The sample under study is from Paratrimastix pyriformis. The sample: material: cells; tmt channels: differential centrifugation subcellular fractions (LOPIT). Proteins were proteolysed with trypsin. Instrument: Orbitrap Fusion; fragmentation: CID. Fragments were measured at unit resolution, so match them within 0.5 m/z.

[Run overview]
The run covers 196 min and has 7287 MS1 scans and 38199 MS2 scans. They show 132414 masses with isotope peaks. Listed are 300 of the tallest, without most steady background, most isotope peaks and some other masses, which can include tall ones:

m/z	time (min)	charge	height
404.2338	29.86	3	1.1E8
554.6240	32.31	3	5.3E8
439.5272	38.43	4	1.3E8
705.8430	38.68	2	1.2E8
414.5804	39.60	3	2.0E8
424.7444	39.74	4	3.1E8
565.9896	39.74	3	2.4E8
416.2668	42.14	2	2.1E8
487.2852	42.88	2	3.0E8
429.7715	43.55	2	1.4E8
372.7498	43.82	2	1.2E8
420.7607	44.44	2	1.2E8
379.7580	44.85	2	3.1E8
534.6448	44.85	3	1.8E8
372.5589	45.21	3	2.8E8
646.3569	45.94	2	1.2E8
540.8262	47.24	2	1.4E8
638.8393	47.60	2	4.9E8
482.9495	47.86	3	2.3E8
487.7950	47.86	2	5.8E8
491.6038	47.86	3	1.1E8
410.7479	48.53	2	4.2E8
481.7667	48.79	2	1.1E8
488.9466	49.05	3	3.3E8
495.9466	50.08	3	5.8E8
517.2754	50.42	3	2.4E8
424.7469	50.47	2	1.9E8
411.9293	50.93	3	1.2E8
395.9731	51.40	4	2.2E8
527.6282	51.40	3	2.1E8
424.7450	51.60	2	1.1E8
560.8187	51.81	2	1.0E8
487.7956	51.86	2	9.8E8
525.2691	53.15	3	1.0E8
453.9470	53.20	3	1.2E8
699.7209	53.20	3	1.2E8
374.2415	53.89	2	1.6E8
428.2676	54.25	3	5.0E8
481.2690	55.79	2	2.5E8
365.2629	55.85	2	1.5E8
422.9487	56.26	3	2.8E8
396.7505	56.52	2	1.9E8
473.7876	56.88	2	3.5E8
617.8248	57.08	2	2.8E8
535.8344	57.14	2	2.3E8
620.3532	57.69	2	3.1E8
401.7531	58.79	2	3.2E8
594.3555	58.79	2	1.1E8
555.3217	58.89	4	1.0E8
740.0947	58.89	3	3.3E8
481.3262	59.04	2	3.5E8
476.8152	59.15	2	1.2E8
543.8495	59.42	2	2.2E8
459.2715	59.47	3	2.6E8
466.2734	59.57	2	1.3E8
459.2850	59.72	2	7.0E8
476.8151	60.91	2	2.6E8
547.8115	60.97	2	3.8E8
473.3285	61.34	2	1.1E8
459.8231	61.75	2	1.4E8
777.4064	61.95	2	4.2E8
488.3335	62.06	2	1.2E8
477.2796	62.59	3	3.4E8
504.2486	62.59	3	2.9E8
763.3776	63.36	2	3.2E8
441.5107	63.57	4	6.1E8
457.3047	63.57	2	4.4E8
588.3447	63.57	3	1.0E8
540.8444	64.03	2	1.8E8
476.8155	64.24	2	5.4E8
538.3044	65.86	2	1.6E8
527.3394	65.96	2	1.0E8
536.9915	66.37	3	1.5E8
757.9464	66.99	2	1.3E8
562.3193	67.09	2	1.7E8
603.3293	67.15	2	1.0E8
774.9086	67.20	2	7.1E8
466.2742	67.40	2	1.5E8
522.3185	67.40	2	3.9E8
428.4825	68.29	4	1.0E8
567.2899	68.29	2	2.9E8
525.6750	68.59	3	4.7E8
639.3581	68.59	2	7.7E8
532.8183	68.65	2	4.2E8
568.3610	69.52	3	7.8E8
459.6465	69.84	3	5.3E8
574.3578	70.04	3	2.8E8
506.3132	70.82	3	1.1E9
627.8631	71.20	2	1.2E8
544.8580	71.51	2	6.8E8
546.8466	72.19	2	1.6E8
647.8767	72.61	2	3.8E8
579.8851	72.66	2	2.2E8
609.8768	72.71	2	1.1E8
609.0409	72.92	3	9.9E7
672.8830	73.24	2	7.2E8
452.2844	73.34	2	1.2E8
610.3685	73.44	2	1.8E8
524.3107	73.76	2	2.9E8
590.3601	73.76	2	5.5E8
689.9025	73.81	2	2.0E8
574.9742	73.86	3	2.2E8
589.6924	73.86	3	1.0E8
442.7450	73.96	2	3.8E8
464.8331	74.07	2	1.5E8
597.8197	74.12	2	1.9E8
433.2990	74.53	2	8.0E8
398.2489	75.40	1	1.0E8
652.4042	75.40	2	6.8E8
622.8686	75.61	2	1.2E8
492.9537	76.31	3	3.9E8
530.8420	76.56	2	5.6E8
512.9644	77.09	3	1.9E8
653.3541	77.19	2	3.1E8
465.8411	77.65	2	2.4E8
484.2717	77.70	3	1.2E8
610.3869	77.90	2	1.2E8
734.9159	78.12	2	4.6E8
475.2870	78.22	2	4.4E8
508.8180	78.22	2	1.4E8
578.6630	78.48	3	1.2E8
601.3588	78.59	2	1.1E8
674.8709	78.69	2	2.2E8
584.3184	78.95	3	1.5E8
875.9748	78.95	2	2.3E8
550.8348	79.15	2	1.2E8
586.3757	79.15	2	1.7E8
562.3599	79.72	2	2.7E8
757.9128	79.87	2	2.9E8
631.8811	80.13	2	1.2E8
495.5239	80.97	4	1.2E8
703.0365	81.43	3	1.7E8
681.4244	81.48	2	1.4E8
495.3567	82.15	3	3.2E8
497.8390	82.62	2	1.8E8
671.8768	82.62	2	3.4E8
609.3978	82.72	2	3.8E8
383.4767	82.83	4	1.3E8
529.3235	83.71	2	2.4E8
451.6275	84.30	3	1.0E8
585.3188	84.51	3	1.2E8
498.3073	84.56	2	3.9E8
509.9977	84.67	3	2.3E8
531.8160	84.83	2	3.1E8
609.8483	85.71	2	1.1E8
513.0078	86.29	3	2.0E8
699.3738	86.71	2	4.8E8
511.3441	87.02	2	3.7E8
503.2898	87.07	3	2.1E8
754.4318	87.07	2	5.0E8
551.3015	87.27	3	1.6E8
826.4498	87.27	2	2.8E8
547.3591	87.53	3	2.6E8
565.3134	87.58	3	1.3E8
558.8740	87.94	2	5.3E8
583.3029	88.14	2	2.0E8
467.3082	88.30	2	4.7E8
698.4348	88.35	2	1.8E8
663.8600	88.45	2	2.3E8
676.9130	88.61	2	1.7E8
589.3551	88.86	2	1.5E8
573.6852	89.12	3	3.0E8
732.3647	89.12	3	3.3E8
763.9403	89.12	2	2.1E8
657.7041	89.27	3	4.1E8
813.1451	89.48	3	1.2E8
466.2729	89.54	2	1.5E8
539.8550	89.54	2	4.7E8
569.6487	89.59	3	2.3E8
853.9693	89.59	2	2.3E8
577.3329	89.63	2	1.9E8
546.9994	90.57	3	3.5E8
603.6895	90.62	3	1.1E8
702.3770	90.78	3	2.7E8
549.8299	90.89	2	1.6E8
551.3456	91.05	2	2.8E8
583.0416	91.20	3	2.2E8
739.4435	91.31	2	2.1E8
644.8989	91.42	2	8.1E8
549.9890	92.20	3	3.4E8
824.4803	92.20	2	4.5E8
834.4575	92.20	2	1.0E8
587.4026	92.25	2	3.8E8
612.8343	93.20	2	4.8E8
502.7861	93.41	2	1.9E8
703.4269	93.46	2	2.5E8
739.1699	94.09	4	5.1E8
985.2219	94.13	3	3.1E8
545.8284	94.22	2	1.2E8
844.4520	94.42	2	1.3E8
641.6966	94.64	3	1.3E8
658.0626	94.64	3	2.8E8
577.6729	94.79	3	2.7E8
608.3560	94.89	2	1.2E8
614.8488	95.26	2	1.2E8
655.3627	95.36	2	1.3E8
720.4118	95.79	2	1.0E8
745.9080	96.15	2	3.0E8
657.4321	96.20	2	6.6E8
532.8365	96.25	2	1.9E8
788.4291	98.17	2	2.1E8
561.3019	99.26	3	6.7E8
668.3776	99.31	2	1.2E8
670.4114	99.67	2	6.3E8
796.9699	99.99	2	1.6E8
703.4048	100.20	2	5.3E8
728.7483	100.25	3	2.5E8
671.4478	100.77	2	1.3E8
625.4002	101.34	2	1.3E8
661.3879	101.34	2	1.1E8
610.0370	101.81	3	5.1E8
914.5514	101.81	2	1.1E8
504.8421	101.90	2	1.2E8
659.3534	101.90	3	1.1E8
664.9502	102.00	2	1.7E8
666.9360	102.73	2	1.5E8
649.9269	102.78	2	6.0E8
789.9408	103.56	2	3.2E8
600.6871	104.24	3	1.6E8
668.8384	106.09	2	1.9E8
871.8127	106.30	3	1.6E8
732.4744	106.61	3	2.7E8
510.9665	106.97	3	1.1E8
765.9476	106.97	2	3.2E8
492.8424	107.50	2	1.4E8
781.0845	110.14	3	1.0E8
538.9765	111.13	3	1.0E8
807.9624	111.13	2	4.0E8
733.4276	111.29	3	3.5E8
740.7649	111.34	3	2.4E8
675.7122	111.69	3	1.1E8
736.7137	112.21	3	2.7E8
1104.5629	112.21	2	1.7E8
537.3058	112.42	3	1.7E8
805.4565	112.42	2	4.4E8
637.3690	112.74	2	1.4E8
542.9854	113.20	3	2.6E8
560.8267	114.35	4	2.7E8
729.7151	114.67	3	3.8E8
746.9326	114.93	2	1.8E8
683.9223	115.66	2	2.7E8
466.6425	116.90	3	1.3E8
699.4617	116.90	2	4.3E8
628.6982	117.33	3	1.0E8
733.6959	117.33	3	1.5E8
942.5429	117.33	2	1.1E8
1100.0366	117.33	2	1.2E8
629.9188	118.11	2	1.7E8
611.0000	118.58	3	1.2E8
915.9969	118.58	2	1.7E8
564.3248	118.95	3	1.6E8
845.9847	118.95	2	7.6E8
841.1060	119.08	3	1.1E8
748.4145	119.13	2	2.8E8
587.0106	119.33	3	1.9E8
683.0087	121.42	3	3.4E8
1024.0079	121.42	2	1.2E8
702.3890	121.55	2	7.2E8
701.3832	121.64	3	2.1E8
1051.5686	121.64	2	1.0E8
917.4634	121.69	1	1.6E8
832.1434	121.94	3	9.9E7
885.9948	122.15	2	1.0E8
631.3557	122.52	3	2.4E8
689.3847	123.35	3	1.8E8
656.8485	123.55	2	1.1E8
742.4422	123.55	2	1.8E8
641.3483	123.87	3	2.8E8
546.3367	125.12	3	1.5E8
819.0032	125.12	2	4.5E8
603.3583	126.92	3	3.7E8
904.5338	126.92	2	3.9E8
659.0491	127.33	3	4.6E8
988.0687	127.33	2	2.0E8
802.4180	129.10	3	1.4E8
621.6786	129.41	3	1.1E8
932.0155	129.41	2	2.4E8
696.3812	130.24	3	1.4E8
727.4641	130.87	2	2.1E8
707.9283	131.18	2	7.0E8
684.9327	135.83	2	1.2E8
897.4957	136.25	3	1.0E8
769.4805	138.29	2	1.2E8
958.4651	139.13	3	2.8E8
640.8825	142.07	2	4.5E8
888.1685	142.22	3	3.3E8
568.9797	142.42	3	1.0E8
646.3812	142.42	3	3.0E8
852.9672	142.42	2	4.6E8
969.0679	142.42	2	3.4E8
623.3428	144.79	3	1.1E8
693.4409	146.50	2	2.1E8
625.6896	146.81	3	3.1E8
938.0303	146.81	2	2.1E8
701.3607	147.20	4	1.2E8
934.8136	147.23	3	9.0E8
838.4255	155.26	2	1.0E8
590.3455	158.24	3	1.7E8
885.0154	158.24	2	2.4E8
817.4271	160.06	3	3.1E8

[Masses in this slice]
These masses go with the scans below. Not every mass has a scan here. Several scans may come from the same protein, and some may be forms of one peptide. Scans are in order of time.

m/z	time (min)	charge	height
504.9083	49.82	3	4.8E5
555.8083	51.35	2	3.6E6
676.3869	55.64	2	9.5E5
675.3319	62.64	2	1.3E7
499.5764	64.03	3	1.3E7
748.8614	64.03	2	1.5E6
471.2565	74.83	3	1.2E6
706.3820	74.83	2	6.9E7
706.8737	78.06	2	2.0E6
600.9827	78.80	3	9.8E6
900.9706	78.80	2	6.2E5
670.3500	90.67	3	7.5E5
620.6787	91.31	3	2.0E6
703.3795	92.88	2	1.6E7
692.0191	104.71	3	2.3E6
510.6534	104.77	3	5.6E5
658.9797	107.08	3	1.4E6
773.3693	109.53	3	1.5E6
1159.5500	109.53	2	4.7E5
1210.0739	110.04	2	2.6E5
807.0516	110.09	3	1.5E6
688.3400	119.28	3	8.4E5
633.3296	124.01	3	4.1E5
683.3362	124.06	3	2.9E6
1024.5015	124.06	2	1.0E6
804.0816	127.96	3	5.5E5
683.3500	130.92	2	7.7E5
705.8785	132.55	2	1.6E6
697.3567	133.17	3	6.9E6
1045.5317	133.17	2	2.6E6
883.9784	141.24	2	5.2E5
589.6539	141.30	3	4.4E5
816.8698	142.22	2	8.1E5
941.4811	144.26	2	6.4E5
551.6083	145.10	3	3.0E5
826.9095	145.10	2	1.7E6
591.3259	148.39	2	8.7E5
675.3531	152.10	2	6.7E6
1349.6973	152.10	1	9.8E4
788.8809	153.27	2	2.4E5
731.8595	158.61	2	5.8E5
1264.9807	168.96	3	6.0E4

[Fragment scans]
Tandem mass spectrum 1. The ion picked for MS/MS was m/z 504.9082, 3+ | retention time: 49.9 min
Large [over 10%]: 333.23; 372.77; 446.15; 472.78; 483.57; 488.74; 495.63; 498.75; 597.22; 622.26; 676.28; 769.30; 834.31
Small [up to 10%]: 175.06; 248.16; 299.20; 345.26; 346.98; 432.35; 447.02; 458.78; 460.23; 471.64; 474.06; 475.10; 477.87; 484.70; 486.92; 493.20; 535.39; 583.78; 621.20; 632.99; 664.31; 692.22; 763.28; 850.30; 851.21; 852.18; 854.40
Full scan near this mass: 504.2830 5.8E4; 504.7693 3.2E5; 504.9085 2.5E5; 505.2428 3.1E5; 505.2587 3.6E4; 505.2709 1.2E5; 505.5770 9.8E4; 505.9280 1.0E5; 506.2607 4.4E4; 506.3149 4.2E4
Putative peptide: [+229.1629]-TEHM[+15.9949]FFQGDR (confidence 99%)
Fragment annotation:
- y1, 175.06
- b3++, 299.20
- y3, 346.98
- b4++, 372.77
- b5++, 446.15
- y7++, 458.78
- b2, 460.23
- b7++, 583.78
- b3, 597.22
- y5, 622.26
- y6, 769.30

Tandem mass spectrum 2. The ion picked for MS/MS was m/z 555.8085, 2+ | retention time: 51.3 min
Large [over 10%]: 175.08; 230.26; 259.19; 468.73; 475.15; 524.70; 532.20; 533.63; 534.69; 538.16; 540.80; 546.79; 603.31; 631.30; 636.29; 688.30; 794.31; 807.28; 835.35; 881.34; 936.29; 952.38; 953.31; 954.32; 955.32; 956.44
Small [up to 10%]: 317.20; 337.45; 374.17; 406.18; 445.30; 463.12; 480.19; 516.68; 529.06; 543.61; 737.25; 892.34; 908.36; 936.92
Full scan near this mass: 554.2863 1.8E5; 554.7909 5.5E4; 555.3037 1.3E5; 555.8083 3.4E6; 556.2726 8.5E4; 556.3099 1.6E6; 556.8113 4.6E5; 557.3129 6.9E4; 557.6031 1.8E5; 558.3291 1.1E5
Putative peptide: [+229.1629]-SGTGVGFTR (confidence 99%)
Fragment annotation:
- y1, 175.08
- b1, 317.20
- b2, 374.17
- y3-NH3, 406.18
- y4-NH3, 463.12
- b3, 475.15
- y4, 480.19
- b4, 532.20
- prec-H2O++, 546.79
- a5, 603.31
- b5, 631.30
- y6, 636.29
- b6, 688.30
- y7, 737.25
- y8, 794.31
- b7, 835.35
- a8, 908.36
- b8, 936.29

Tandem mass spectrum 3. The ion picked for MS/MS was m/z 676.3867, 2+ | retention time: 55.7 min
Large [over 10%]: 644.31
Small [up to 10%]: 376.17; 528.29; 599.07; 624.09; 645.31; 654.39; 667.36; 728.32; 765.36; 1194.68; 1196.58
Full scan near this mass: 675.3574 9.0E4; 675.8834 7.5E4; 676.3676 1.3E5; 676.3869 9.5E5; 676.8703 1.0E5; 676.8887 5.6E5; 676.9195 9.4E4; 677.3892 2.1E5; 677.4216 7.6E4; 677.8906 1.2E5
Putative peptide: [+229.1629]-GAGLAQ[+0.9840]M[+15.9949]TK[+229.1629] (confidence 85%)
Fragment annotation:
- y1, 376.17
- b4, 528.29
- prec-H2O++, 667.36
- b6, 728.32

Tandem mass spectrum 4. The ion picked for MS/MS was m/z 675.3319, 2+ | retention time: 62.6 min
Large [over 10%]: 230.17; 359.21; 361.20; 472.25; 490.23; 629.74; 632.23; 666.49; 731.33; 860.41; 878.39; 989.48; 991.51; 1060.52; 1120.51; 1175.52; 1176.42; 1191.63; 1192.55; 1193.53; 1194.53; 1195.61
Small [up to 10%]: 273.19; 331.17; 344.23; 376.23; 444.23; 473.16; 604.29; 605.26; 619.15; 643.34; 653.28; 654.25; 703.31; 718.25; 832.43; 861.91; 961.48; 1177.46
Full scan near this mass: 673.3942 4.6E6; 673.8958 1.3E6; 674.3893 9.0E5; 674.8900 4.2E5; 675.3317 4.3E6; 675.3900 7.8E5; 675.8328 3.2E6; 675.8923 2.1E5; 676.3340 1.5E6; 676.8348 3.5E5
Putative peptide: [+229.1629]-ELC[+57.0215]VEEADR (confidence 99%)
Fragment annotation:
- y2-NH3, 273.19
- a1, 331.17
- y3-NH3, 344.23
- b1, 359.21
- y3, 361.20
- a2, 444.23
- b2, 472.25
- y4, 490.23
- a3, 604.29
- y5, 619.15
- b3, 632.23
- prec-H2O++, 666.49
- a4, 703.31
- y6, 718.25
- b4, 731.33
- a5, 832.43
- b5, 860.41
- y7, 878.39
- a6, 961.48
- b6, 989.48
- y8, 991.51
- b7, 1060.52
- b8, 1175.52
- b8 isotope, 1176.42

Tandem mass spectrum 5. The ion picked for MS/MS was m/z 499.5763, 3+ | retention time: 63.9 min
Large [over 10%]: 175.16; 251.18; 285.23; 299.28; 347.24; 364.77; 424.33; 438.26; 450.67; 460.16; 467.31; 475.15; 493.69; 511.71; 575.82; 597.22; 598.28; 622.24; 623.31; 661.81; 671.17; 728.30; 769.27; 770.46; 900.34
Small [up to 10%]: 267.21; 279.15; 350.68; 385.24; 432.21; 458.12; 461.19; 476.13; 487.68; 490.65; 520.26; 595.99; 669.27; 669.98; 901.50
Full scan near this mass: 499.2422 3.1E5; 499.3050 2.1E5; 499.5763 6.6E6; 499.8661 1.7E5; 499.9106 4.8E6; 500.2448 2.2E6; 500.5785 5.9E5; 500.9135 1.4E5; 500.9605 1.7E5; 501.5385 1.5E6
Relative to scan 1, the neutral mass is about 16.00 Da lighter. Recurring here: that scan's b2, b3, b3++, y1, y3, y5 and y6. Shifted by that mass, divided by the ion's charge: scan 1's b4++ to 364.77, b5++ to 438.26, b7++ to 575.82, y7++ to 450.67.
Putative peptide: [+229.1629]-TEHMFFQGDR (confidence 99%)
Fragment annotation:
- y1, 175.16
- b3++, 299.28
- y3, 347.24
- b4++, 364.77
- y6++, 385.24
- a2, 432.21
- b5++, 438.26
- y7++, 450.67
- y4-NH3, 458.12
- b2, 460.16
- b2 isotope, 461.19
- y4, 475.15
- y4 isotope, 476.13
- prec-H2O+++, 493.69
- b6++, 511.71
- b7++, 575.82
- b3, 597.22
- b3 isotope, 598.28
- y5, 622.24
- y5 isotope, 623.31
- b9++, 661.81
- b4, 728.30
- y6, 769.27
- y6 isotope, 770.46
- y7, 900.34
- y7 isotope, 901.50

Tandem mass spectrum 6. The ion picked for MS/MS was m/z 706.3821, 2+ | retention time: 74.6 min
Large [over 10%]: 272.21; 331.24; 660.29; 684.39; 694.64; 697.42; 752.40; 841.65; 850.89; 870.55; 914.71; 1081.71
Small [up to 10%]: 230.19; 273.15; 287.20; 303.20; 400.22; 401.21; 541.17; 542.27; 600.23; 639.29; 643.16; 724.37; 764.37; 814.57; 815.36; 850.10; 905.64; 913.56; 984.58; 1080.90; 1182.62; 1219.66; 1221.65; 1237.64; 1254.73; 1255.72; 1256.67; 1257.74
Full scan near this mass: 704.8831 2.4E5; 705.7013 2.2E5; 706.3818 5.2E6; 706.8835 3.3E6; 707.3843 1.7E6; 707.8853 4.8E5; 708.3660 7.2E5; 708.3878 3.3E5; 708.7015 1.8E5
Putative peptide: [+229.1629]-TPNPIPQMER (confidence 99%)
Fragment annotation:
- y2-NH3, 287.20
- a1, 303.20
- b1, 331.24
- a2, 400.22
- b3, 542.27
- b4, 639.29
- y5, 660.29
- prec-H2O++, 697.42
- a5, 724.37
- b5, 752.40
- y7, 870.55
- y8, 984.58
- y9, 1081.71
- b9-H2O, 1219.66
- b9, 1237.64

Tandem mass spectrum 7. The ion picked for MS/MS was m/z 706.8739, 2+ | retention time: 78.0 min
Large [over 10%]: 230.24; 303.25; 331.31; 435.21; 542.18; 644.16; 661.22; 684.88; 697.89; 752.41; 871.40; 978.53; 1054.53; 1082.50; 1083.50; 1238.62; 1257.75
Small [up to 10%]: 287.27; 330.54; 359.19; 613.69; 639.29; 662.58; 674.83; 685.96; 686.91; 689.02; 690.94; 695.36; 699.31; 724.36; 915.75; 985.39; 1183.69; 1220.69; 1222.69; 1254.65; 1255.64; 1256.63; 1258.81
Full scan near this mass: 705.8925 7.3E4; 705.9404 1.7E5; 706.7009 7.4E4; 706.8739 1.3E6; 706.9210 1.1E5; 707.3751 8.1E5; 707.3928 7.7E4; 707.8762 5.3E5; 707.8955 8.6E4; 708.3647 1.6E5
Putative peptide: [+229.1629]-TPNPIPQ[+0.9840]MER (confidence 98%)
Fragment annotation:
- a1, 303.25
- y5++ or b1, 331.31
- y3, 435.21
- b3 or y9++, 542.18
- b4, 639.29
- y5-NH3, 644.16
- y5, 661.22
- prec-H2O++, 697.89
- b5, 752.41
- y7, 871.40
- b7, 978.53
- y8, 985.39
- y9, 1082.50
- y9 isotope, 1083.50
- b9-H2O, 1220.69
- b9, 1238.62

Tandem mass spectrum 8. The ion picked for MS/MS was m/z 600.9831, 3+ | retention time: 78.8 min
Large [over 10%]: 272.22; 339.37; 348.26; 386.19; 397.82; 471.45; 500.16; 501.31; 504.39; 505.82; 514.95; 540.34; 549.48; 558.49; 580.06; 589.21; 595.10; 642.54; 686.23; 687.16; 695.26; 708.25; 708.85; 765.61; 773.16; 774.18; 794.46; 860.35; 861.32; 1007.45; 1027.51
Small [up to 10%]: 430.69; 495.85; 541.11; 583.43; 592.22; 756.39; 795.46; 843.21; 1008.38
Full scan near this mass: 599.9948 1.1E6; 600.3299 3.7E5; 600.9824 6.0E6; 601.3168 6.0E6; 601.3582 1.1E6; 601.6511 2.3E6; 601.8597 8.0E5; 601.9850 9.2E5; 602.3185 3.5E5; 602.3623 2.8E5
Putative peptide: [+229.1629]-HAVSAVFSSWNNPR (confidence 99%)
Fragment annotation:
- y2, 272.22
- b5++, 348.26
- y3, 386.19
- b6++, 397.82
- y7++, 430.69
- b7++, 471.45
- y4, 500.16
- y4 isotope, 501.31
- y8++, 504.39
- b8-H2O++, 505.82
- b8++, 514.95
- b9-H2O++, 549.48
- b9++, 558.49
- y10++, 589.21
- prec-H2O+++, 595.10
- b10-H2O++, 642.54
- y5, 686.23
- y5 isotope, 687.16
- b5, 695.26
- b11++, 708.25
- b12-H2O++ or y6-NH3, 756.39
- b12++, 765.61
- b6, 794.46
- b6 isotope, 795.46
- y7, 860.35
- y7 isotope, 861.32
- y8, 1007.45
- y8 isotope, 1008.38

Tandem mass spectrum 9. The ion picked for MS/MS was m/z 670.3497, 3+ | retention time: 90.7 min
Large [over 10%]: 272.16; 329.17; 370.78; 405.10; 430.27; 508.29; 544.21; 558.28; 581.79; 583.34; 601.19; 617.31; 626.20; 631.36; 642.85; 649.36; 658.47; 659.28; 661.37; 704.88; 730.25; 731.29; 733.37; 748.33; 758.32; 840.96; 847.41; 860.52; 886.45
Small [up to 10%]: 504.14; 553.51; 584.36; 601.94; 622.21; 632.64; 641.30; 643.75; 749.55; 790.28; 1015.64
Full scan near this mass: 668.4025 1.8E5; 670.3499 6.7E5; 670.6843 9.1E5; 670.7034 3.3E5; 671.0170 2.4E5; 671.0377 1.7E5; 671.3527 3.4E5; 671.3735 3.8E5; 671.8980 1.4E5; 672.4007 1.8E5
Putative peptide: [+229.1629]-GTAVTVQEM[+15.9949]VFGNTGPR (confidence 99%)
Fragment annotation:
- y2, 272.16
- y3, 329.17
- y4, 430.27
- b8++, 508.29
- y5, 544.21
- b4, 558.28
- b9++, 581.79
- y6-H2O, 583.34
- y6-H2O isotope, 584.36
- y6, 601.19
- y11++, 626.20
- b10++, 631.36
- b5-H2O, 641.30
- b11++, 704.88
- y7-H2O, 730.25
- b12++, 733.37
- y7, 748.33
- b6, 758.32
- b13++, 790.28
- b14++, 840.96
- y8, 847.41
- b15-H2O++, 860.52
- b7, 886.45
- b8, 1015.64

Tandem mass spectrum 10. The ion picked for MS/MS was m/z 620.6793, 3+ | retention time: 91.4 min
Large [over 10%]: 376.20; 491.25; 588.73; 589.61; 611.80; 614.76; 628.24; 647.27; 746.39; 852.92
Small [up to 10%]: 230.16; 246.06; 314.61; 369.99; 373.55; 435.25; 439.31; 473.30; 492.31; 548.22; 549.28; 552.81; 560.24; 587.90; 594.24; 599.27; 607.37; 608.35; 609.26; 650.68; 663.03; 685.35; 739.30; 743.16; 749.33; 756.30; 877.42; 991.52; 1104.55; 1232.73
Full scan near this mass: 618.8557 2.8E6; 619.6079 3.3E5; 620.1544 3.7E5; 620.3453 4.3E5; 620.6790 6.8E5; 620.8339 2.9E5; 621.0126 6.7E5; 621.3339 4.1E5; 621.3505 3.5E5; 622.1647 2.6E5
Putative peptide: [+229.1629]-FGNVVMNIQHDK[+229.1629] (confidence 99%)
Fragment annotation:
- y2++, 246.06
- y3++, 314.61
- y1, 376.20
- y5++, 435.25
- b6++, 439.31
- y2-H2O, 473.30
- y2, 491.25
- b3, 548.22
- b8++, 552.81
- y8++, 607.37
- prec-H2O+++, 614.76
- y3, 628.24
- b4, 647.27
- b10++, 685.35
- y4-NH3, 739.30
- b5, 746.39
- y4, 756.30
- b6, 877.42
- b7, 991.52
- b8, 1104.55
- b9, 1232.73

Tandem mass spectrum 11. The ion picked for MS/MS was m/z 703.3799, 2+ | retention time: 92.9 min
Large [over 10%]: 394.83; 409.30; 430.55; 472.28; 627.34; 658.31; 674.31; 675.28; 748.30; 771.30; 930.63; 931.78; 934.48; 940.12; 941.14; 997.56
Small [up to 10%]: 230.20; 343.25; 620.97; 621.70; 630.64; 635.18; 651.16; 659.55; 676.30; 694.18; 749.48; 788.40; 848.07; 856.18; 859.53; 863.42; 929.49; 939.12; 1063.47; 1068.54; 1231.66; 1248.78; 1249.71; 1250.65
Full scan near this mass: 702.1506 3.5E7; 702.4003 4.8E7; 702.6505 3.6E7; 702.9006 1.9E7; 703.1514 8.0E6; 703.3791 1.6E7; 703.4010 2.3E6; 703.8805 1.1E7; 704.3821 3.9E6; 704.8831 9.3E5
Putative peptide: [+229.1629]-LEADLPEAYR (confidence 99%)
Fragment annotation:
- b1, 343.25
- y3, 409.30
- b2, 472.28
- y5, 635.18
- b4, 658.31
- prec-H2O++, 694.18
- y6, 748.30
- y6 isotope, 749.48
- b5, 771.30
- y7, 863.42
- y8, 934.48
- b7, 997.56
- y9, 1063.47
- b8, 1068.54
- b9, 1231.66

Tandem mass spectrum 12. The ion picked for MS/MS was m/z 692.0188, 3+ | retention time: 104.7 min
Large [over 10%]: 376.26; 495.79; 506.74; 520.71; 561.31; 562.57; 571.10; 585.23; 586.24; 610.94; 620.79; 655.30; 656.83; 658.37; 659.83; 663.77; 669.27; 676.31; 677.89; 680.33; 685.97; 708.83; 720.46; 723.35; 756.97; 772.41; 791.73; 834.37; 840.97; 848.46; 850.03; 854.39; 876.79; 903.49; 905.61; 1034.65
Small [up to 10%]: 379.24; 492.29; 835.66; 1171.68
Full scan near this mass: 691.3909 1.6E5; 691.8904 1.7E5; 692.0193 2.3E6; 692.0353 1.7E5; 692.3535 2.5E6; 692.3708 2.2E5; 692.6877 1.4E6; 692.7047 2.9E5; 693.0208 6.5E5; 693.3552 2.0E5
Putative peptide: [+229.1629]-TLVDNMHEANPMLGFR (confidence 99%)
Fragment annotation:
- y3, 379.24
- y4, 492.29
- b7++, 520.71
- b8++, 585.23
- b9++, 620.79
- b4, 658.37
- b10++, 677.89
- prec-H2O+++, 685.97
- y12++, 708.83
- y6, 720.46
- b5, 772.41
- b12++, 791.73
- y7, 834.37
- b13++, 848.46
- b14++, 876.79
- b6, 903.49
- y8, 905.61
- y9, 1034.65
- y10, 1171.68

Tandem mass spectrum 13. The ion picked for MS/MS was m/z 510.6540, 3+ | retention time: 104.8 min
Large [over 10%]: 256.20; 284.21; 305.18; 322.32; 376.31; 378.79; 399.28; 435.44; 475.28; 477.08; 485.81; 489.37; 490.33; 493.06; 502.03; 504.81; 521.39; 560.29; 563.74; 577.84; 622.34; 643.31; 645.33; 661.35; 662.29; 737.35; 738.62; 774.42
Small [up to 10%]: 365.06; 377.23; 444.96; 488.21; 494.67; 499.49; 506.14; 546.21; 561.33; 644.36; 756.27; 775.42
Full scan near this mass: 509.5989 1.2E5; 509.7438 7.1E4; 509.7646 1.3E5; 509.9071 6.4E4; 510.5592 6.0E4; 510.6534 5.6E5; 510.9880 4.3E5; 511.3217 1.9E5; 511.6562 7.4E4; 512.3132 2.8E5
Putative peptide: [+229.1629]-FEHILTAIK[+229.1629] (confidence 99%)
Fragment annotation:
- b3++ or y4-H2O++, 322.32
- y1, 376.31
- b4++, 378.79
- b5++, 435.44
- b6++, 485.81
- b2-H2O, 488.21
- y2, 489.37
- y2 isotope, 490.33
- prec-H2O+++, 504.81
- b2, 506.14
- b7++, 521.39
- y3, 560.29
- y3 isotope, 561.33
- b8++ or y8++, 577.84
- b3, 643.31
- y4, 661.35
- y4 isotope, 662.29
- b4, 756.27
- y5, 774.42
- y5 isotope, 775.42

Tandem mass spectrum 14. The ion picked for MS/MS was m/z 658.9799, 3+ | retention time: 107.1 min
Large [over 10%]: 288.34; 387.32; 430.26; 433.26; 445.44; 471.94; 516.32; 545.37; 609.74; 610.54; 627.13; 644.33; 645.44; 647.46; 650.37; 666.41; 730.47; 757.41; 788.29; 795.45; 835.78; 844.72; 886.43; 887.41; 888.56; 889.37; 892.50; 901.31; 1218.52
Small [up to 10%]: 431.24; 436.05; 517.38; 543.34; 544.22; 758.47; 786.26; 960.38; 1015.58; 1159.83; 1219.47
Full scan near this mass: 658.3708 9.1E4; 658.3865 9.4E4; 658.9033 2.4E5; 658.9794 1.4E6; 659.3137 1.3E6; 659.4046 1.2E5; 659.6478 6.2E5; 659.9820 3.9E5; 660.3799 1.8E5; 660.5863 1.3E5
Putative peptide: HFDC[+57.0215]DLTAEELQEVIR (confidence 99%)
Fragment annotation:
- y2, 288.34
- y3, 387.32
- b7++, 445.44
- b8-H2O++, 471.94
- y4, 516.32
- y4 isotope, 517.38
- y9++, 544.22
- b9++, 545.37
- b10++, 609.74
- y5, 644.33
- y5 isotope, 645.44
- b11++, 666.41
- b12++, 730.47
- y6, 757.41
- y6 isotope, 758.47
- b6, 788.29
- b14++, 844.72
- y7, 886.43
- b15++, 901.31
- b8, 960.38
- y8, 1015.58
- b10, 1218.52
- b10 isotope, 1219.47

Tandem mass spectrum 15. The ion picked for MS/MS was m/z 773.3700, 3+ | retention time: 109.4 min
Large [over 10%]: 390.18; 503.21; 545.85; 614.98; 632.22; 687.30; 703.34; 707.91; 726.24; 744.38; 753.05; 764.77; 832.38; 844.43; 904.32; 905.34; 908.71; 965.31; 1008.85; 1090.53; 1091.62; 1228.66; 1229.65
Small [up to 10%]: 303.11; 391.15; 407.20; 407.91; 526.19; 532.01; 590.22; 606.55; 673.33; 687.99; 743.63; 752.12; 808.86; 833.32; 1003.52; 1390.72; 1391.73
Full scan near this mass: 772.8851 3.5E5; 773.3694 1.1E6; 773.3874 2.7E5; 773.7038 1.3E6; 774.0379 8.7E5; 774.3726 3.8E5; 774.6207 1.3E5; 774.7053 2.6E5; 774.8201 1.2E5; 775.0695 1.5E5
Putative peptide: [+229.1629]-EAC[+57.0215]GEQWPEGLEAEISQR (confidence 99%)
Fragment annotation:
- y2, 303.11
- y3, 390.18
- y3 isotope, 391.15
- y4, 503.21
- b7++, 545.85
- b3, 590.22
- y11++, 614.98
- y5, 632.22
- b10++, 687.30
- y6, 703.34
- y12++, 707.91
- b11++, 743.63
- b12++, 808.86
- y7, 832.38
- y7 isotope, 833.32
- b6, 904.32
- b6 isotope, 905.34
- b14++, 908.71
- b15++, 965.31
- b16++, 1008.85
- b7, 1090.53
- b7 isotope, 1091.62
- y11, 1228.66
- y11 isotope, 1229.65

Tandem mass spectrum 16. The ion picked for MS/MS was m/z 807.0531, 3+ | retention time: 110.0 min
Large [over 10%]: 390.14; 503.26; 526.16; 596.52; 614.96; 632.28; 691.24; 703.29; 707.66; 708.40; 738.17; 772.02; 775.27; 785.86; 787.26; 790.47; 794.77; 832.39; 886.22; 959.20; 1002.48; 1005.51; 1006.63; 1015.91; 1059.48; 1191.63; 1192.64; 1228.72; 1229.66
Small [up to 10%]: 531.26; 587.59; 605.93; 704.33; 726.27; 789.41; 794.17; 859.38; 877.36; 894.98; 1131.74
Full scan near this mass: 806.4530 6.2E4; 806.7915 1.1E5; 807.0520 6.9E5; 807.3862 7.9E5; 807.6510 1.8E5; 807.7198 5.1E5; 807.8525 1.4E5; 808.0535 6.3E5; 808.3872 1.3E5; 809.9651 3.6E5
Compared with scan 15, this peptide measures about 101.05 Da heavier. Shared peaks include that scan's y3, y5, y6, y7, y11, y11++ and y12++. Moved by the same mass, divided by the ion's charge: that scan's b3 to 691.24 (b4 here), b6 to 1005.51 (b7 here), b7 to 1191.63 (b8 here), b7++ to 596.52 (b8++ here), b10++ to 738.17 (b11++ here).
Putative peptide: [+229.1629]-TEAC[+57.0215]GEQWPEGLEAEISQR (confidence 99%)
Fragment annotation:
- y3, 390.14
- y4 or a3, 503.26
- b3, 531.26
- b8++, 596.52
- y11-H2O++, 605.93
- y11++, 614.96
- y5, 632.28
- b4, 691.24
- y6, 703.29
- y6 isotope, 704.33
- y12++, 707.66
- b11++, 738.17
- y13++, 772.02
- b12++, 794.77
- y7, 832.39
- b6-H2O or b13++, 859.38
- b6, 877.36
- b15++, 959.20
- y9, 1002.48
- b7, 1005.51
- b7 isotope, 1006.63
- b16++, 1015.91
- b17++, 1059.48
- y10, 1131.74
- b8, 1191.63
- b8 isotope, 1192.64
- y11, 1228.72
- y11 isotope, 1229.66

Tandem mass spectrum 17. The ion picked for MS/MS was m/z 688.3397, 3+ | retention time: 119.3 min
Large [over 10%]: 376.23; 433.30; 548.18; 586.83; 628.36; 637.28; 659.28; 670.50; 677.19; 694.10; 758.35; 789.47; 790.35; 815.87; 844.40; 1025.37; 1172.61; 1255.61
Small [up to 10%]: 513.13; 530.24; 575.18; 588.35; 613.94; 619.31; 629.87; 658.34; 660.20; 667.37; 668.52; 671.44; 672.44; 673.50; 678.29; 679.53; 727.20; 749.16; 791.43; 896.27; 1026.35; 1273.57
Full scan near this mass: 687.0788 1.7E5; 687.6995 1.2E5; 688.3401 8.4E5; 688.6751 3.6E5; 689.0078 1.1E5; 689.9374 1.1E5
Putative peptide: [+229.1629]-EM[+15.9949]QDFEFTIEDGK[+229.1629] (confidence 99%)
Fragment annotation:
- y1, 376.23
- y2, 433.30
- b6++, 513.13
- y3-H2O, 530.24
- y3, 548.18
- y8-H2O++, 575.18
- b7++, 586.83
- b8-H2O++, 628.36
- b8++, 637.28
- y9++, 658.34
- y4-H2O, 659.28
- y4, 677.19
- y4 isotope, 678.29
- b9++, 694.10
- b10++, 758.35
- y5, 790.35
- y5 isotope, 791.43
- b11++, 815.87
- b12++, 844.40
- b5, 896.27
- b6, 1025.37
- b6 isotope, 1026.35
- b7, 1172.61
- b8-H2O, 1255.61
- b8, 1273.57

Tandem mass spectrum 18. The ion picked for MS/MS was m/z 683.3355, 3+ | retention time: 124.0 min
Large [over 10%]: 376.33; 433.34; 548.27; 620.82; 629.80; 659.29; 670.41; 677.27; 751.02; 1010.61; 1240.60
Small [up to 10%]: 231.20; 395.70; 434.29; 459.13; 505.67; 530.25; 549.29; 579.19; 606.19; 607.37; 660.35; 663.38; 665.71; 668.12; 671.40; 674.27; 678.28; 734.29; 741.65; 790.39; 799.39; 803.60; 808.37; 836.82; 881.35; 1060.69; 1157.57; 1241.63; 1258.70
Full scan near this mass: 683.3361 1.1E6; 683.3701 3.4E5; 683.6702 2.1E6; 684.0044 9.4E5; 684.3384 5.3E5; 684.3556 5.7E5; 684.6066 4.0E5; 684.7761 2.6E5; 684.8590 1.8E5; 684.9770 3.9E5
Relative to scan 17, the neutral mass is about 15.01 Da lighter. Shared peaks include scan 17's y1, y2, y3, y4 and y5. Shifted by that mass, divided by the ion's charge: that scan's b5 to 881.35, b6 to 1010.61, b6++ to 505.67, b7 to 1157.57, b7++ to 579.19.
Putative peptide: [+229.1629]-EMQ[+0.9840]DFEFTIEDGK[+229.1629] (confidence 90%)
Fragment annotation:
- y1, 376.33
- y5++, 395.70
- y2, 433.34
- y2 isotope, 434.29
- b6++, 505.67
- y3-H2O, 530.25
- y3, 548.27
- y3 isotope, 549.29
- b7++, 579.19
- b8-H2O++, 620.82
- b8++, 629.80
- y4-H2O, 659.29
- y4, 677.27
- y4 isotope, 678.28
- b4, 734.29
- b10++, 751.02
- y5, 790.39
- b11-H2O++, 799.39
- b11++, 808.37
- b12++ or y12-H2O++, 836.82
- b5, 881.35
- b6, 1010.61
- b7, 1157.57
- b8-H2O, 1240.60
- b8-H2O isotope, 1241.63
- b8, 1258.70

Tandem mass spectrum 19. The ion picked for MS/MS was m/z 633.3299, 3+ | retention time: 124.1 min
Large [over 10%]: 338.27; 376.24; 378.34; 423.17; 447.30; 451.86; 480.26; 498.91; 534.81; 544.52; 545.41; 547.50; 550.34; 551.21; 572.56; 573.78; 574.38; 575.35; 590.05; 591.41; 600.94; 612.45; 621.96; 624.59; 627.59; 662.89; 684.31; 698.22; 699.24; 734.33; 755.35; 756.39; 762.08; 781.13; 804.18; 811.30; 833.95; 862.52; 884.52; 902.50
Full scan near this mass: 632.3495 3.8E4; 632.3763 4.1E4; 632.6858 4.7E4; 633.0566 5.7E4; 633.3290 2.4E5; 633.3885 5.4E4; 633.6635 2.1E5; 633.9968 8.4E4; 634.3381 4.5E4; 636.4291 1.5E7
Putative peptide: [+229.1629]-DLPEAFGQLM[+15.9949]NVYR (confidence 99%)
Fragment annotation:
- y2, 338.27
- b7++, 480.26
- y8++, 498.91
- b8++, 544.52
- y4, 551.21
- y9++, 572.56
- b9++, 600.94
- prec-H2O+++, 627.59
- b4, 684.31
- y5, 698.22
- y5 isotope, 699.24
- b5, 755.35
- b5 isotope, 756.39
- b12++, 781.13
- y6, 811.30
- b13++, 862.52
- b6, 902.50

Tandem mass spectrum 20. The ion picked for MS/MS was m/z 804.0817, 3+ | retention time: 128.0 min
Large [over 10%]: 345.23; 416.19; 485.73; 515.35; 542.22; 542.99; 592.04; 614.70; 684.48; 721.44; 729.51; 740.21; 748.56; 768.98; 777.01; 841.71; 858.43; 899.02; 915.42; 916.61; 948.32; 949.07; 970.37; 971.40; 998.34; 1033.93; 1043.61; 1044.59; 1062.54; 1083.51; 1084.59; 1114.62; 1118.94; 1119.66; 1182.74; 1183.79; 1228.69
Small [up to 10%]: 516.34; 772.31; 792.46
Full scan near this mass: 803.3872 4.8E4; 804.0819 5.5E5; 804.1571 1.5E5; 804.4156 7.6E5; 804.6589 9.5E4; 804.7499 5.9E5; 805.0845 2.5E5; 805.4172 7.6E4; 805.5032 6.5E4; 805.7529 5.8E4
Putative peptide: [+229.1629]-MPYGEYLVNAQGEDVVAGIR (confidence 99%)
Fragment annotation:
- y3, 345.23
- y4, 416.19
- y5, 515.35
- b8++, 592.04
- y12++ or y6, 614.70
- b10++, 684.48
- y7, 729.51
- b11++, 748.56
- b12++, 777.01
- b13++, 841.71
- y8, 858.43
- b14++, 899.02
- y9, 915.42
- b15++, 948.32
- b6, 970.37
- b16++, 998.34
- b17++, 1033.93
- y10, 1043.61
- b7, 1083.51
- b7 isotope, 1084.59
- y11, 1114.62
- b19++, 1118.94
- b8, 1182.74
- b8 isotope, 1183.79
- y12, 1228.69

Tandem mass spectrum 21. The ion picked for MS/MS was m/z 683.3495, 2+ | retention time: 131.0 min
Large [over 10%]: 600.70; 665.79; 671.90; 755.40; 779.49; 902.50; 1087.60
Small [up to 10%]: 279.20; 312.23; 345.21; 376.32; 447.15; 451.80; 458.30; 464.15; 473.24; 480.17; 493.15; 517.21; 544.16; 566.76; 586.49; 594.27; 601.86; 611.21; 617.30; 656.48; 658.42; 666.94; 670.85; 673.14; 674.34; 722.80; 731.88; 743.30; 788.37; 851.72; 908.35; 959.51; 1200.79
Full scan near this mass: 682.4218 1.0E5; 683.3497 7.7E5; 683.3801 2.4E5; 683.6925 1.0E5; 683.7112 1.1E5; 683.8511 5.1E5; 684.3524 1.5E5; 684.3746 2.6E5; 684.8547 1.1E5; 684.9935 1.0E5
Against scan 19, the neutral mass is about 532.28 Da lighter. Recurring here: scan 19's b5 and b6. Moved by the same mass: that scan's y6 to 279.20 (y2 here).
Putative peptide: [+229.1629]-DLPEAFGQLM[+15.9949] (confidence 99%)
Fragment annotation:
- y2, 279.20
- b1, 345.21
- b2, 458.30
- y4, 464.15
- y5, 611.21
- prec-H2O++, 674.34
- b5, 755.40
- b6, 902.50
- y8, 908.35
- b7, 959.51
- b8, 1087.60
- b9, 1200.79

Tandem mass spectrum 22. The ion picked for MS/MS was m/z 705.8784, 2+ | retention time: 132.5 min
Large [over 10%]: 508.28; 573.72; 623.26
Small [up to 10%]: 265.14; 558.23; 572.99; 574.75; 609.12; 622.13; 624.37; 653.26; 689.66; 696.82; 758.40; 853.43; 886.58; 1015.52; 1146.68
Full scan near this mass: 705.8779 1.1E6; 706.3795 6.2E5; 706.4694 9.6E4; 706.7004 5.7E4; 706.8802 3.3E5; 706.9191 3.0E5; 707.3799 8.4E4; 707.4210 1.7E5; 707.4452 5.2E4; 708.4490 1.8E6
Relative to scan 9, this peptide measures about 598.29 Da lighter. Recurring here: scan 9's b4, b6, b7 and b8.
Putative peptide: [+229.1629]-GTAVTVQEMVF (confidence 90%)
Fragment annotation:
- y2, 265.14
- y4-NH3, 508.28
- b4, 558.23
- y5, 653.26
- prec-H2O++, 696.82
- b6, 758.40
- y7, 853.43
- b7, 886.58
- b8, 1015.52
- b9, 1146.68

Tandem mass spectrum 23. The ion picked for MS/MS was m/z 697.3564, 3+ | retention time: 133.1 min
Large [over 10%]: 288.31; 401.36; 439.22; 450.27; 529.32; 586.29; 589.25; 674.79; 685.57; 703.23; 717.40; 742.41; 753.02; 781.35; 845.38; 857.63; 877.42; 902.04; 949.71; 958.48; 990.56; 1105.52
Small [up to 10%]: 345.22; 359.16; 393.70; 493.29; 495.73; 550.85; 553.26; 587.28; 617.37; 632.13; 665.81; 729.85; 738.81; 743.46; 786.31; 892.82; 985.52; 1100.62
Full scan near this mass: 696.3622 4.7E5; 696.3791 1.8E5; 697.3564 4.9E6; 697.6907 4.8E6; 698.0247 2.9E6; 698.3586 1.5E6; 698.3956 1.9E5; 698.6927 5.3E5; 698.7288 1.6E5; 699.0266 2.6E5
Putative peptide: [+229.1629]-DPFQC[+57.0215]LDQDGVGQLIR (confidence 99%)
Fragment annotation:
- y2, 288.31
- b1, 345.22
- y3, 401.36
- b5++, 439.22
- y9++, 493.29
- b6++, 495.73
- y4, 529.32
- y10++, 550.85
- b7++, 553.26
- y5, 586.29
- y5 isotope, 587.28
- b3, 589.25
- b8++, 617.37
- b9-H2O++, 665.81
- b9++, 674.79
- y6, 685.57
- b10++, 703.23
- b4, 717.40
- y7, 742.41
- y7 isotope, 743.46
- b11++, 753.02
- b12++, 781.35
- b13++, 845.38
- y8, 857.63
- b5, 877.42
- b14-H2O++, 892.82
- b14++, 902.04
- b15-H2O++, 949.71
- b15++, 958.48
- y9, 985.52
- b6, 990.56
- y10, 1100.62
- b7, 1105.52

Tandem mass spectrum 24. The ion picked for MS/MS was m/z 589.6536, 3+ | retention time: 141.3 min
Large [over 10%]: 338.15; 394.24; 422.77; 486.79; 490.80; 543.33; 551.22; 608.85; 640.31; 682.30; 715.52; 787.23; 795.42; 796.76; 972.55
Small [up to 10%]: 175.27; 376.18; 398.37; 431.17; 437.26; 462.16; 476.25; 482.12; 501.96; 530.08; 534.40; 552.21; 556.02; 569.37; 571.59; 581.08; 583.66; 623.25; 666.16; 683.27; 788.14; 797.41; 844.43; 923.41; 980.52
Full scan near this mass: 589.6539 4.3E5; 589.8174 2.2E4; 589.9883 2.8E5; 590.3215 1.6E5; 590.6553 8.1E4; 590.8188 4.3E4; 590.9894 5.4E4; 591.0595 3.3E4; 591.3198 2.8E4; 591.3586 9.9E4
Compared with scan 19, this peptide measures about 131.03 Da lighter. Recurring here: that scan's y2 and y4. Moved by the same mass, divided by the ion's charge: that scan's b12++ to 715.52 (b11++ here), b13++ to 796.76 (b12++ here).
Putative peptide: [+229.1629]-LPEAFGQLMNVYR (confidence 99%)
Fragment annotation:
- y2, 338.15
- b5++, 394.24
- y6++, 398.37
- b6++, 422.77
- y3, 437.26
- y7++, 462.16
- b7++, 486.79
- y8++, 490.80
- b8++, 543.33
- y4, 551.22
- y4 isotope, 552.21
- b3, 569.37
- prec-H2O+++, 583.66
- b9++, 608.85
- b4, 640.31
- y5, 682.30
- y5 isotope, 683.27
- b11++, 715.52
- y6, 795.42
- b12++, 796.76
- b6, 844.43
- y7, 923.41
- b7, 972.55
- y8, 980.52

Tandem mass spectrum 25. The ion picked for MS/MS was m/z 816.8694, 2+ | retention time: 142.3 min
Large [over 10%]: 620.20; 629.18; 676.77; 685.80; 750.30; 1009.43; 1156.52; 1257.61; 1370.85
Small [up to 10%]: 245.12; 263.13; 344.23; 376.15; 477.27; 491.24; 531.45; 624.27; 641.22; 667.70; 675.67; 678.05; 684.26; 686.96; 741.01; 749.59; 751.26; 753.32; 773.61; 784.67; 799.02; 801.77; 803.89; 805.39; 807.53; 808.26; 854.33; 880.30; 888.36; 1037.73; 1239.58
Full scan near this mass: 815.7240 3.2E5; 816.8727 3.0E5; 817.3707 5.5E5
Putative peptide: [+229.1629]-EMQDFEFTIED (confidence 99%)
Fragment annotation:
- y2-H2O, 245.12
- y2, 263.13
- y3, 376.15
- y4, 477.27
- y5, 624.27
- y6, 753.32
- b5, 880.30
- b6, 1009.43
- b7, 1156.52
- b8-H2O, 1239.58
- b8, 1257.61

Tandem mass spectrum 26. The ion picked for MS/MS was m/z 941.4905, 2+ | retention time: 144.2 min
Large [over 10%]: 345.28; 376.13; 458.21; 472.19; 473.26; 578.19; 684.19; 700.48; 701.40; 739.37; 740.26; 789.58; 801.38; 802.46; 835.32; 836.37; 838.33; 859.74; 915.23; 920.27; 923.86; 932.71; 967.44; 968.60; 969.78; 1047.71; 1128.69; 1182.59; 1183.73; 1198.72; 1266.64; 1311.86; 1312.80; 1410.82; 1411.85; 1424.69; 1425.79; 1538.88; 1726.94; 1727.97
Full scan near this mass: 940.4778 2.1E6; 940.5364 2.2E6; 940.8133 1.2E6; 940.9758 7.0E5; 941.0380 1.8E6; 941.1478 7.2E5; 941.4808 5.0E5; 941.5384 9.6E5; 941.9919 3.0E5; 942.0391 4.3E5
Compared with scan 21, the neutral mass is about 516.28 Da heavier. Recurring here: scan 21's b1 and b2. Moved by the same mass: scan 21's y8 to 1424.69 (y12 here).
Putative peptide: [+229.1629]-DLPEAFGQLMNVYR (confidence 90%)
Fragment annotation:
- b1, 345.28
- b2, 458.21
- b4, 684.19
- prec-H2O++, 932.71
- b9-H2O, 1182.59
- y10, 1198.72
- y12, 1424.69

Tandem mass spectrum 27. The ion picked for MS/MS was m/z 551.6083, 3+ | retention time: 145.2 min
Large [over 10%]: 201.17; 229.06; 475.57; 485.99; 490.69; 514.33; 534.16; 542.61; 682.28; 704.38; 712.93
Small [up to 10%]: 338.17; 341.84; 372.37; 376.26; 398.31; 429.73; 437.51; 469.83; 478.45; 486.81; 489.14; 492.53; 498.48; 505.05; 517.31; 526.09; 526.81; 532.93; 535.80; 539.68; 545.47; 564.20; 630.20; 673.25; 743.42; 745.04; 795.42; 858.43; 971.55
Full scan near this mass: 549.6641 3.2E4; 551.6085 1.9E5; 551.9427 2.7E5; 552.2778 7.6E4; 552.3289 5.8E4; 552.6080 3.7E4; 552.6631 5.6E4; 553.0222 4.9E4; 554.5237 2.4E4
Compared with scan 24, the neutral mass is about 114.14 Da lighter. The peaks in common include scan 24's y2, y5, y6, y6++ and y8++. Moved by the same mass, divided by the ion's charge: that scan's b7 to 858.43 (b8 here), b7++ to 429.73 (b8++ here), b8++ to 485.99 (b9++ here).
Putative peptide: DLPEAFGQLMNVYR (confidence 99%)
Fragment annotation:
- a2, 201.17
- b2, 229.06
- y2, 338.17
- y5++, 341.84
- y6++, 398.31
- b8++, 429.73
- b9++, 485.99
- y8++, 490.69
- b10-H2O++, 542.61
- y9++, 564.20
- b6, 673.25
- y5, 682.28
- y12++, 712.93
- y6, 795.42
- b8, 858.43
- b9, 971.55

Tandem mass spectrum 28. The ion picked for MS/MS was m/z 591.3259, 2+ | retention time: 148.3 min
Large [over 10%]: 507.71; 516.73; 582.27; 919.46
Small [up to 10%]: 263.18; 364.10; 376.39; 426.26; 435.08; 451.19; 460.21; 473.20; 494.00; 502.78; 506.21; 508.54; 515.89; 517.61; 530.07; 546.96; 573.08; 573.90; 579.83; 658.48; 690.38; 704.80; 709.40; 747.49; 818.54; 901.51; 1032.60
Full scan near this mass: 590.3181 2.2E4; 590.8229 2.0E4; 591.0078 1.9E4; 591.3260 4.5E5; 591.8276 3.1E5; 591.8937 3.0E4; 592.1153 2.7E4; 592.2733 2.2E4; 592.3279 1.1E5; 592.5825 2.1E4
Putative peptide: [+229.1629]-LEGAFATIM (confidence 90%)
Fragment annotation:
- y2, 263.18
- b5, 747.49
- b6, 818.54
- b7-H2O, 901.51
- b7, 919.46
- b8, 1032.60

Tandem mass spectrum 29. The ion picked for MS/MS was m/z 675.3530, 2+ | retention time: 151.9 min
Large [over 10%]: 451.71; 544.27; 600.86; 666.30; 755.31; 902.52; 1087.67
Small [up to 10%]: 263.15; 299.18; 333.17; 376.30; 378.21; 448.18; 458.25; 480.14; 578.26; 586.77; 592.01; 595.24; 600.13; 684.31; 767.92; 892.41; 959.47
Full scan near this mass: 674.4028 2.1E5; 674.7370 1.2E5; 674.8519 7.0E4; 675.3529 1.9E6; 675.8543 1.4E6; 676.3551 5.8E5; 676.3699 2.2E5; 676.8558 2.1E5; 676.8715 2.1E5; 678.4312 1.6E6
Compared with scan 21, this peptide measures about 15.99 Da lighter. Shared peaks include that scan's b2, b5, b6, b7 and b8. Moved by the same mass: scan 21's y2 to 263.15, y4 to 448.18, y5 to 595.24, y8 to 892.41.
Putative peptide: [+229.1629]-DLPEAFGQLM (confidence 99%)
Fragment annotation:
- y2, 263.15
- y4, 448.18
- b2, 458.25
- y5-NH3, 578.26
- y5, 595.24
- y6 or b4-H2O, 666.30
- b4, 684.31
- b5, 755.31
- y8, 892.41
- b6, 902.52
- b7, 959.47
- b8, 1087.67

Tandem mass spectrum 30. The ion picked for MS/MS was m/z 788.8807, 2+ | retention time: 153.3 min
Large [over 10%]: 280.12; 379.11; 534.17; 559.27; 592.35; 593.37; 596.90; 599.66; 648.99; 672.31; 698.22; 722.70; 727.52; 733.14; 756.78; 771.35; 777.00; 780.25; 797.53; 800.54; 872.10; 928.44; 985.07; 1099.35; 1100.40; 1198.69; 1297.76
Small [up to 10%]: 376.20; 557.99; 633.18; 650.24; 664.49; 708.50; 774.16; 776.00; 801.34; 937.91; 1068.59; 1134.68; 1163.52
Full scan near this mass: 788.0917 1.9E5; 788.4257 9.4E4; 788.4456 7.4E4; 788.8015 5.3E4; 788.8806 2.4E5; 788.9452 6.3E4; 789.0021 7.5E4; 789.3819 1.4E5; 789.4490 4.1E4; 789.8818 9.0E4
Putative peptide: [+229.1629]-FIC[+57.0215]MFGNVVM[+15.9949]N (confidence 95%)
Fragment annotation:
- y2, 280.12
- y3, 379.11
- y5, 592.35
- b3-NH3, 633.18
- y6, 648.99
- b3, 650.24
- b5, 928.44
- b7, 1099.35
- b7 isotope, 1100.40
- b8, 1198.69
- b9, 1297.76

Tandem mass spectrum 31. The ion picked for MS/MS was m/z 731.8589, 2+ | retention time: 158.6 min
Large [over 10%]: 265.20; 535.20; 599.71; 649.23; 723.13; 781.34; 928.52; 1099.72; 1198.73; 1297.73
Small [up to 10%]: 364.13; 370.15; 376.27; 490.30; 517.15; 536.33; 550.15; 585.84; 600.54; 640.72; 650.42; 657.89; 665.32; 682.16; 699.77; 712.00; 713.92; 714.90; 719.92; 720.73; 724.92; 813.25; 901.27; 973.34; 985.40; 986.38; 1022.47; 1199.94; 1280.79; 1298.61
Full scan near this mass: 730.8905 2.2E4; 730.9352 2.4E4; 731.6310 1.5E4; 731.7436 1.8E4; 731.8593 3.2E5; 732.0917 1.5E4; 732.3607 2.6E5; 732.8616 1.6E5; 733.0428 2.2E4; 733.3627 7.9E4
Against scan 30, the neutral mass is about 114.04 Da lighter. The peaks in common include that scan's b5, b7, b8 and b9. Moved by the same mass: that scan's y3 to 265.20 (y2 here), y6 to 535.20 (y5 here).
Putative peptide: [+229.1629]-FIC[+57.0215]MFGNVVM[+15.9949] (confidence 99%)
Fragment annotation:
- y2, 265.20
- y3, 364.13
- b2, 490.30
- y5, 535.20
- y5 isotope, 536.33
- y6-NH3, 665.32
- y6, 682.16
- prec-H2O++, 723.13
- b4, 781.34
- y7, 813.25
- b5, 928.52
- y8, 973.34
- b6, 985.40
- b6 isotope, 986.38
- b7, 1099.72
- b8, 1198.73
- b9-NH3, 1280.79
- b9, 1297.73
- b9 isotope, 1298.61

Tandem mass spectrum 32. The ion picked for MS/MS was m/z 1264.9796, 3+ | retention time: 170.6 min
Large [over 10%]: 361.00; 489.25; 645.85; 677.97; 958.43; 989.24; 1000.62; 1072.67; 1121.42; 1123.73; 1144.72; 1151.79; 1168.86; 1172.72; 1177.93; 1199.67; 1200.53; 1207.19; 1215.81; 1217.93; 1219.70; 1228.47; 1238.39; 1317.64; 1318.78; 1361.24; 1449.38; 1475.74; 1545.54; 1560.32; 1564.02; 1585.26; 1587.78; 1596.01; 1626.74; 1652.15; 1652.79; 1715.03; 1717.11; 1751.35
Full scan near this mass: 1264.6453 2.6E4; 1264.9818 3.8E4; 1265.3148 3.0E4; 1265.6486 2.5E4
Putative peptide: [+229.1629]-LTLPDGTALGATDC[+57.0215]VTLDGSTGEVFLGEVAIQDAR at M+1 (confidence 60%)
Fragment annotation:
- y3, 361.00
- y4, 489.25
- y9, 958.43
- y19++, 989.24
- b10 or y22++, 1168.86
- y23-H2O++ or y23-NH3++, 1217.93
- b23++, 1238.39
- y12, 1317.64
- y12 isotope, 1318.78
- b25++, 1361.24
- b29++, 1560.32
- b30++, 1596.01
- b31++, 1652.15
- b15, 1715.03

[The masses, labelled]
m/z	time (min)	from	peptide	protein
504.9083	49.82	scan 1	[+229.1629]-TEHM[+15.9949]FFQGDR	a variant or close relative of PPDK
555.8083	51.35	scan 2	[+229.1629]-SGTGVGFTR	PPDK
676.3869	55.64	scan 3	[+229.1629]-GAGLAQ[+0.9840]M[+15.9949]TK[+229.1629]	PPDK
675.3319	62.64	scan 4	[+229.1629]-ELC[+57.0215]VEEADR	a variant or close relative of PPDK
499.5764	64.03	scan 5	[+229.1629]-TEHMFFQGDR	a variant or close relative of PPDK
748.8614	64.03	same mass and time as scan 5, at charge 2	[+229.1629]-TEHMFFQGDR	a variant or close relative of PPDK
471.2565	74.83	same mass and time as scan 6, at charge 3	[+229.1629]-TPNPIPQMER	PPDK
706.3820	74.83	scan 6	[+229.1629]-TPNPIPQMER	PPDK
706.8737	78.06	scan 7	[+229.1629]-TPNPIPQ[+0.9840]MER	PPDK
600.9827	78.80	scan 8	[+229.1629]-HAVSAVFSSWNNPR	PPDK
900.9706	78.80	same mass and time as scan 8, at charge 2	[+229.1629]-HAVSAVFSSWNNPR	PPDK
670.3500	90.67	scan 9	[+229.1629]-GTAVTVQEM[+15.9949]VFGNTGPR	PPDK
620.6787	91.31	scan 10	[+229.1629]-FGNVVMNIQHDK[+229.1629]	PPDK
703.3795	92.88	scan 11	[+229.1629]-LEADLPEAYR	a variant or close relative of PPDK
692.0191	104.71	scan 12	[+229.1629]-TLVDNMHEANPMLGFR	a variant or close relative of PPDK
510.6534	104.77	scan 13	[+229.1629]-FEHILTAIK[+229.1629]	a variant or close relative of PPDK
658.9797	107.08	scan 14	HFDC[+57.0215]DLTAEELQEVIR	PPDK
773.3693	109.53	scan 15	[+229.1629]-EAC[+57.0215]GEQWPEGLEAEISQR	PPDK
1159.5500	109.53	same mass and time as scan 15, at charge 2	[+229.1629]-EAC[+57.0215]GEQWPEGLEAEISQR	PPDK
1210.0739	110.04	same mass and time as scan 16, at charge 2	[+229.1629]-TEAC[+57.0215]GEQWPEGLEAEISQR	PPDK
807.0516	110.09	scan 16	[+229.1629]-TEAC[+57.0215]GEQWPEGLEAEISQR	PPDK
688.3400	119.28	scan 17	[+229.1629]-EM[+15.9949]QDFEFTIEDGK[+229.1629]	PPDK
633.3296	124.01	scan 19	[+229.1629]-DLPEAFGQLM[+15.9949]NVYR	PPDK
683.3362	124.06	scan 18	[+229.1629]-EMQ[+0.9840]DFEFTIEDGK[+229.1629]	PPDK
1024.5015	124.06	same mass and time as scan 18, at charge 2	[+229.1629]-EMQ[+0.9840]DFEFTIEDGK[+229.1629]	PPDK
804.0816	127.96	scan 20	[+229.1629]-MPYGEYLVNAQGEDVVAGIR	PPDK
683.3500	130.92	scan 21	[+229.1629]-DLPEAFGQLM[+15.9949]	PPDK
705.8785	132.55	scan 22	[+229.1629]-GTAVTVQEMVF	PPDK
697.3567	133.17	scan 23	[+229.1629]-DPFQC[+57.0215]LDQDGVGQLIR	a variant or close relative of PPDK
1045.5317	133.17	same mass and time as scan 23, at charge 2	[+229.1629]-DPFQC[+57.0215]LDQDGVGQLIR	a variant or close relative of PPDK
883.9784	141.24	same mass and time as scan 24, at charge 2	[+229.1629]-LPEAFGQLMNVYR	PPDK
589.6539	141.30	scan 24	[+229.1629]-LPEAFGQLMNVYR	PPDK
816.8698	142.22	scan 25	[+229.1629]-EMQDFEFTIED	PPDK
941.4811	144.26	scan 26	[+229.1629]-DLPEAFGQLMNVYR	PPDK
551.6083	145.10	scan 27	DLPEAFGQLMNVYR	PPDK
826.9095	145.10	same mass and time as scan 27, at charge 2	DLPEAFGQLMNVYR	PPDK
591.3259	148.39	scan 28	[+229.1629]-LEGAFATIM	a variant or close relative of PPDK
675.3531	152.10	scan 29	[+229.1629]-DLPEAFGQLM	PPDK
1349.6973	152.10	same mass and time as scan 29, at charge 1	[+229.1629]-DLPEAFGQLM	PPDK
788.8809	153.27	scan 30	[+229.1629]-FIC[+57.0215]MFGNVVM[+15.9949]N	PPDK
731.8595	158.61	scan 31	[+229.1629]-FIC[+57.0215]MFGNVVM[+15.9949]	PPDK
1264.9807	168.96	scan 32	[+229.1629]-LTLPDGTALGATDC[+57.0215]VTLDGSTGEVFLGEVAIQDAR at M+1 (uncertain)	a variant or close relative of PPDK, if the peptide is right

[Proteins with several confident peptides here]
- Scans 1, 2, 3, 4, 5, 6, 7, 8, 9, 10, 11, 12, 13, 14, 15, 16, 17, 18, 19, 20, 21, 22, 23, 24, 25, 26, 27, 28, 29, 30 and 31: 25 peptides of Pyruvate, phosphate dikinase (PPDK, A0SNX6) or of its close relatives. Scan 32 may belong here too.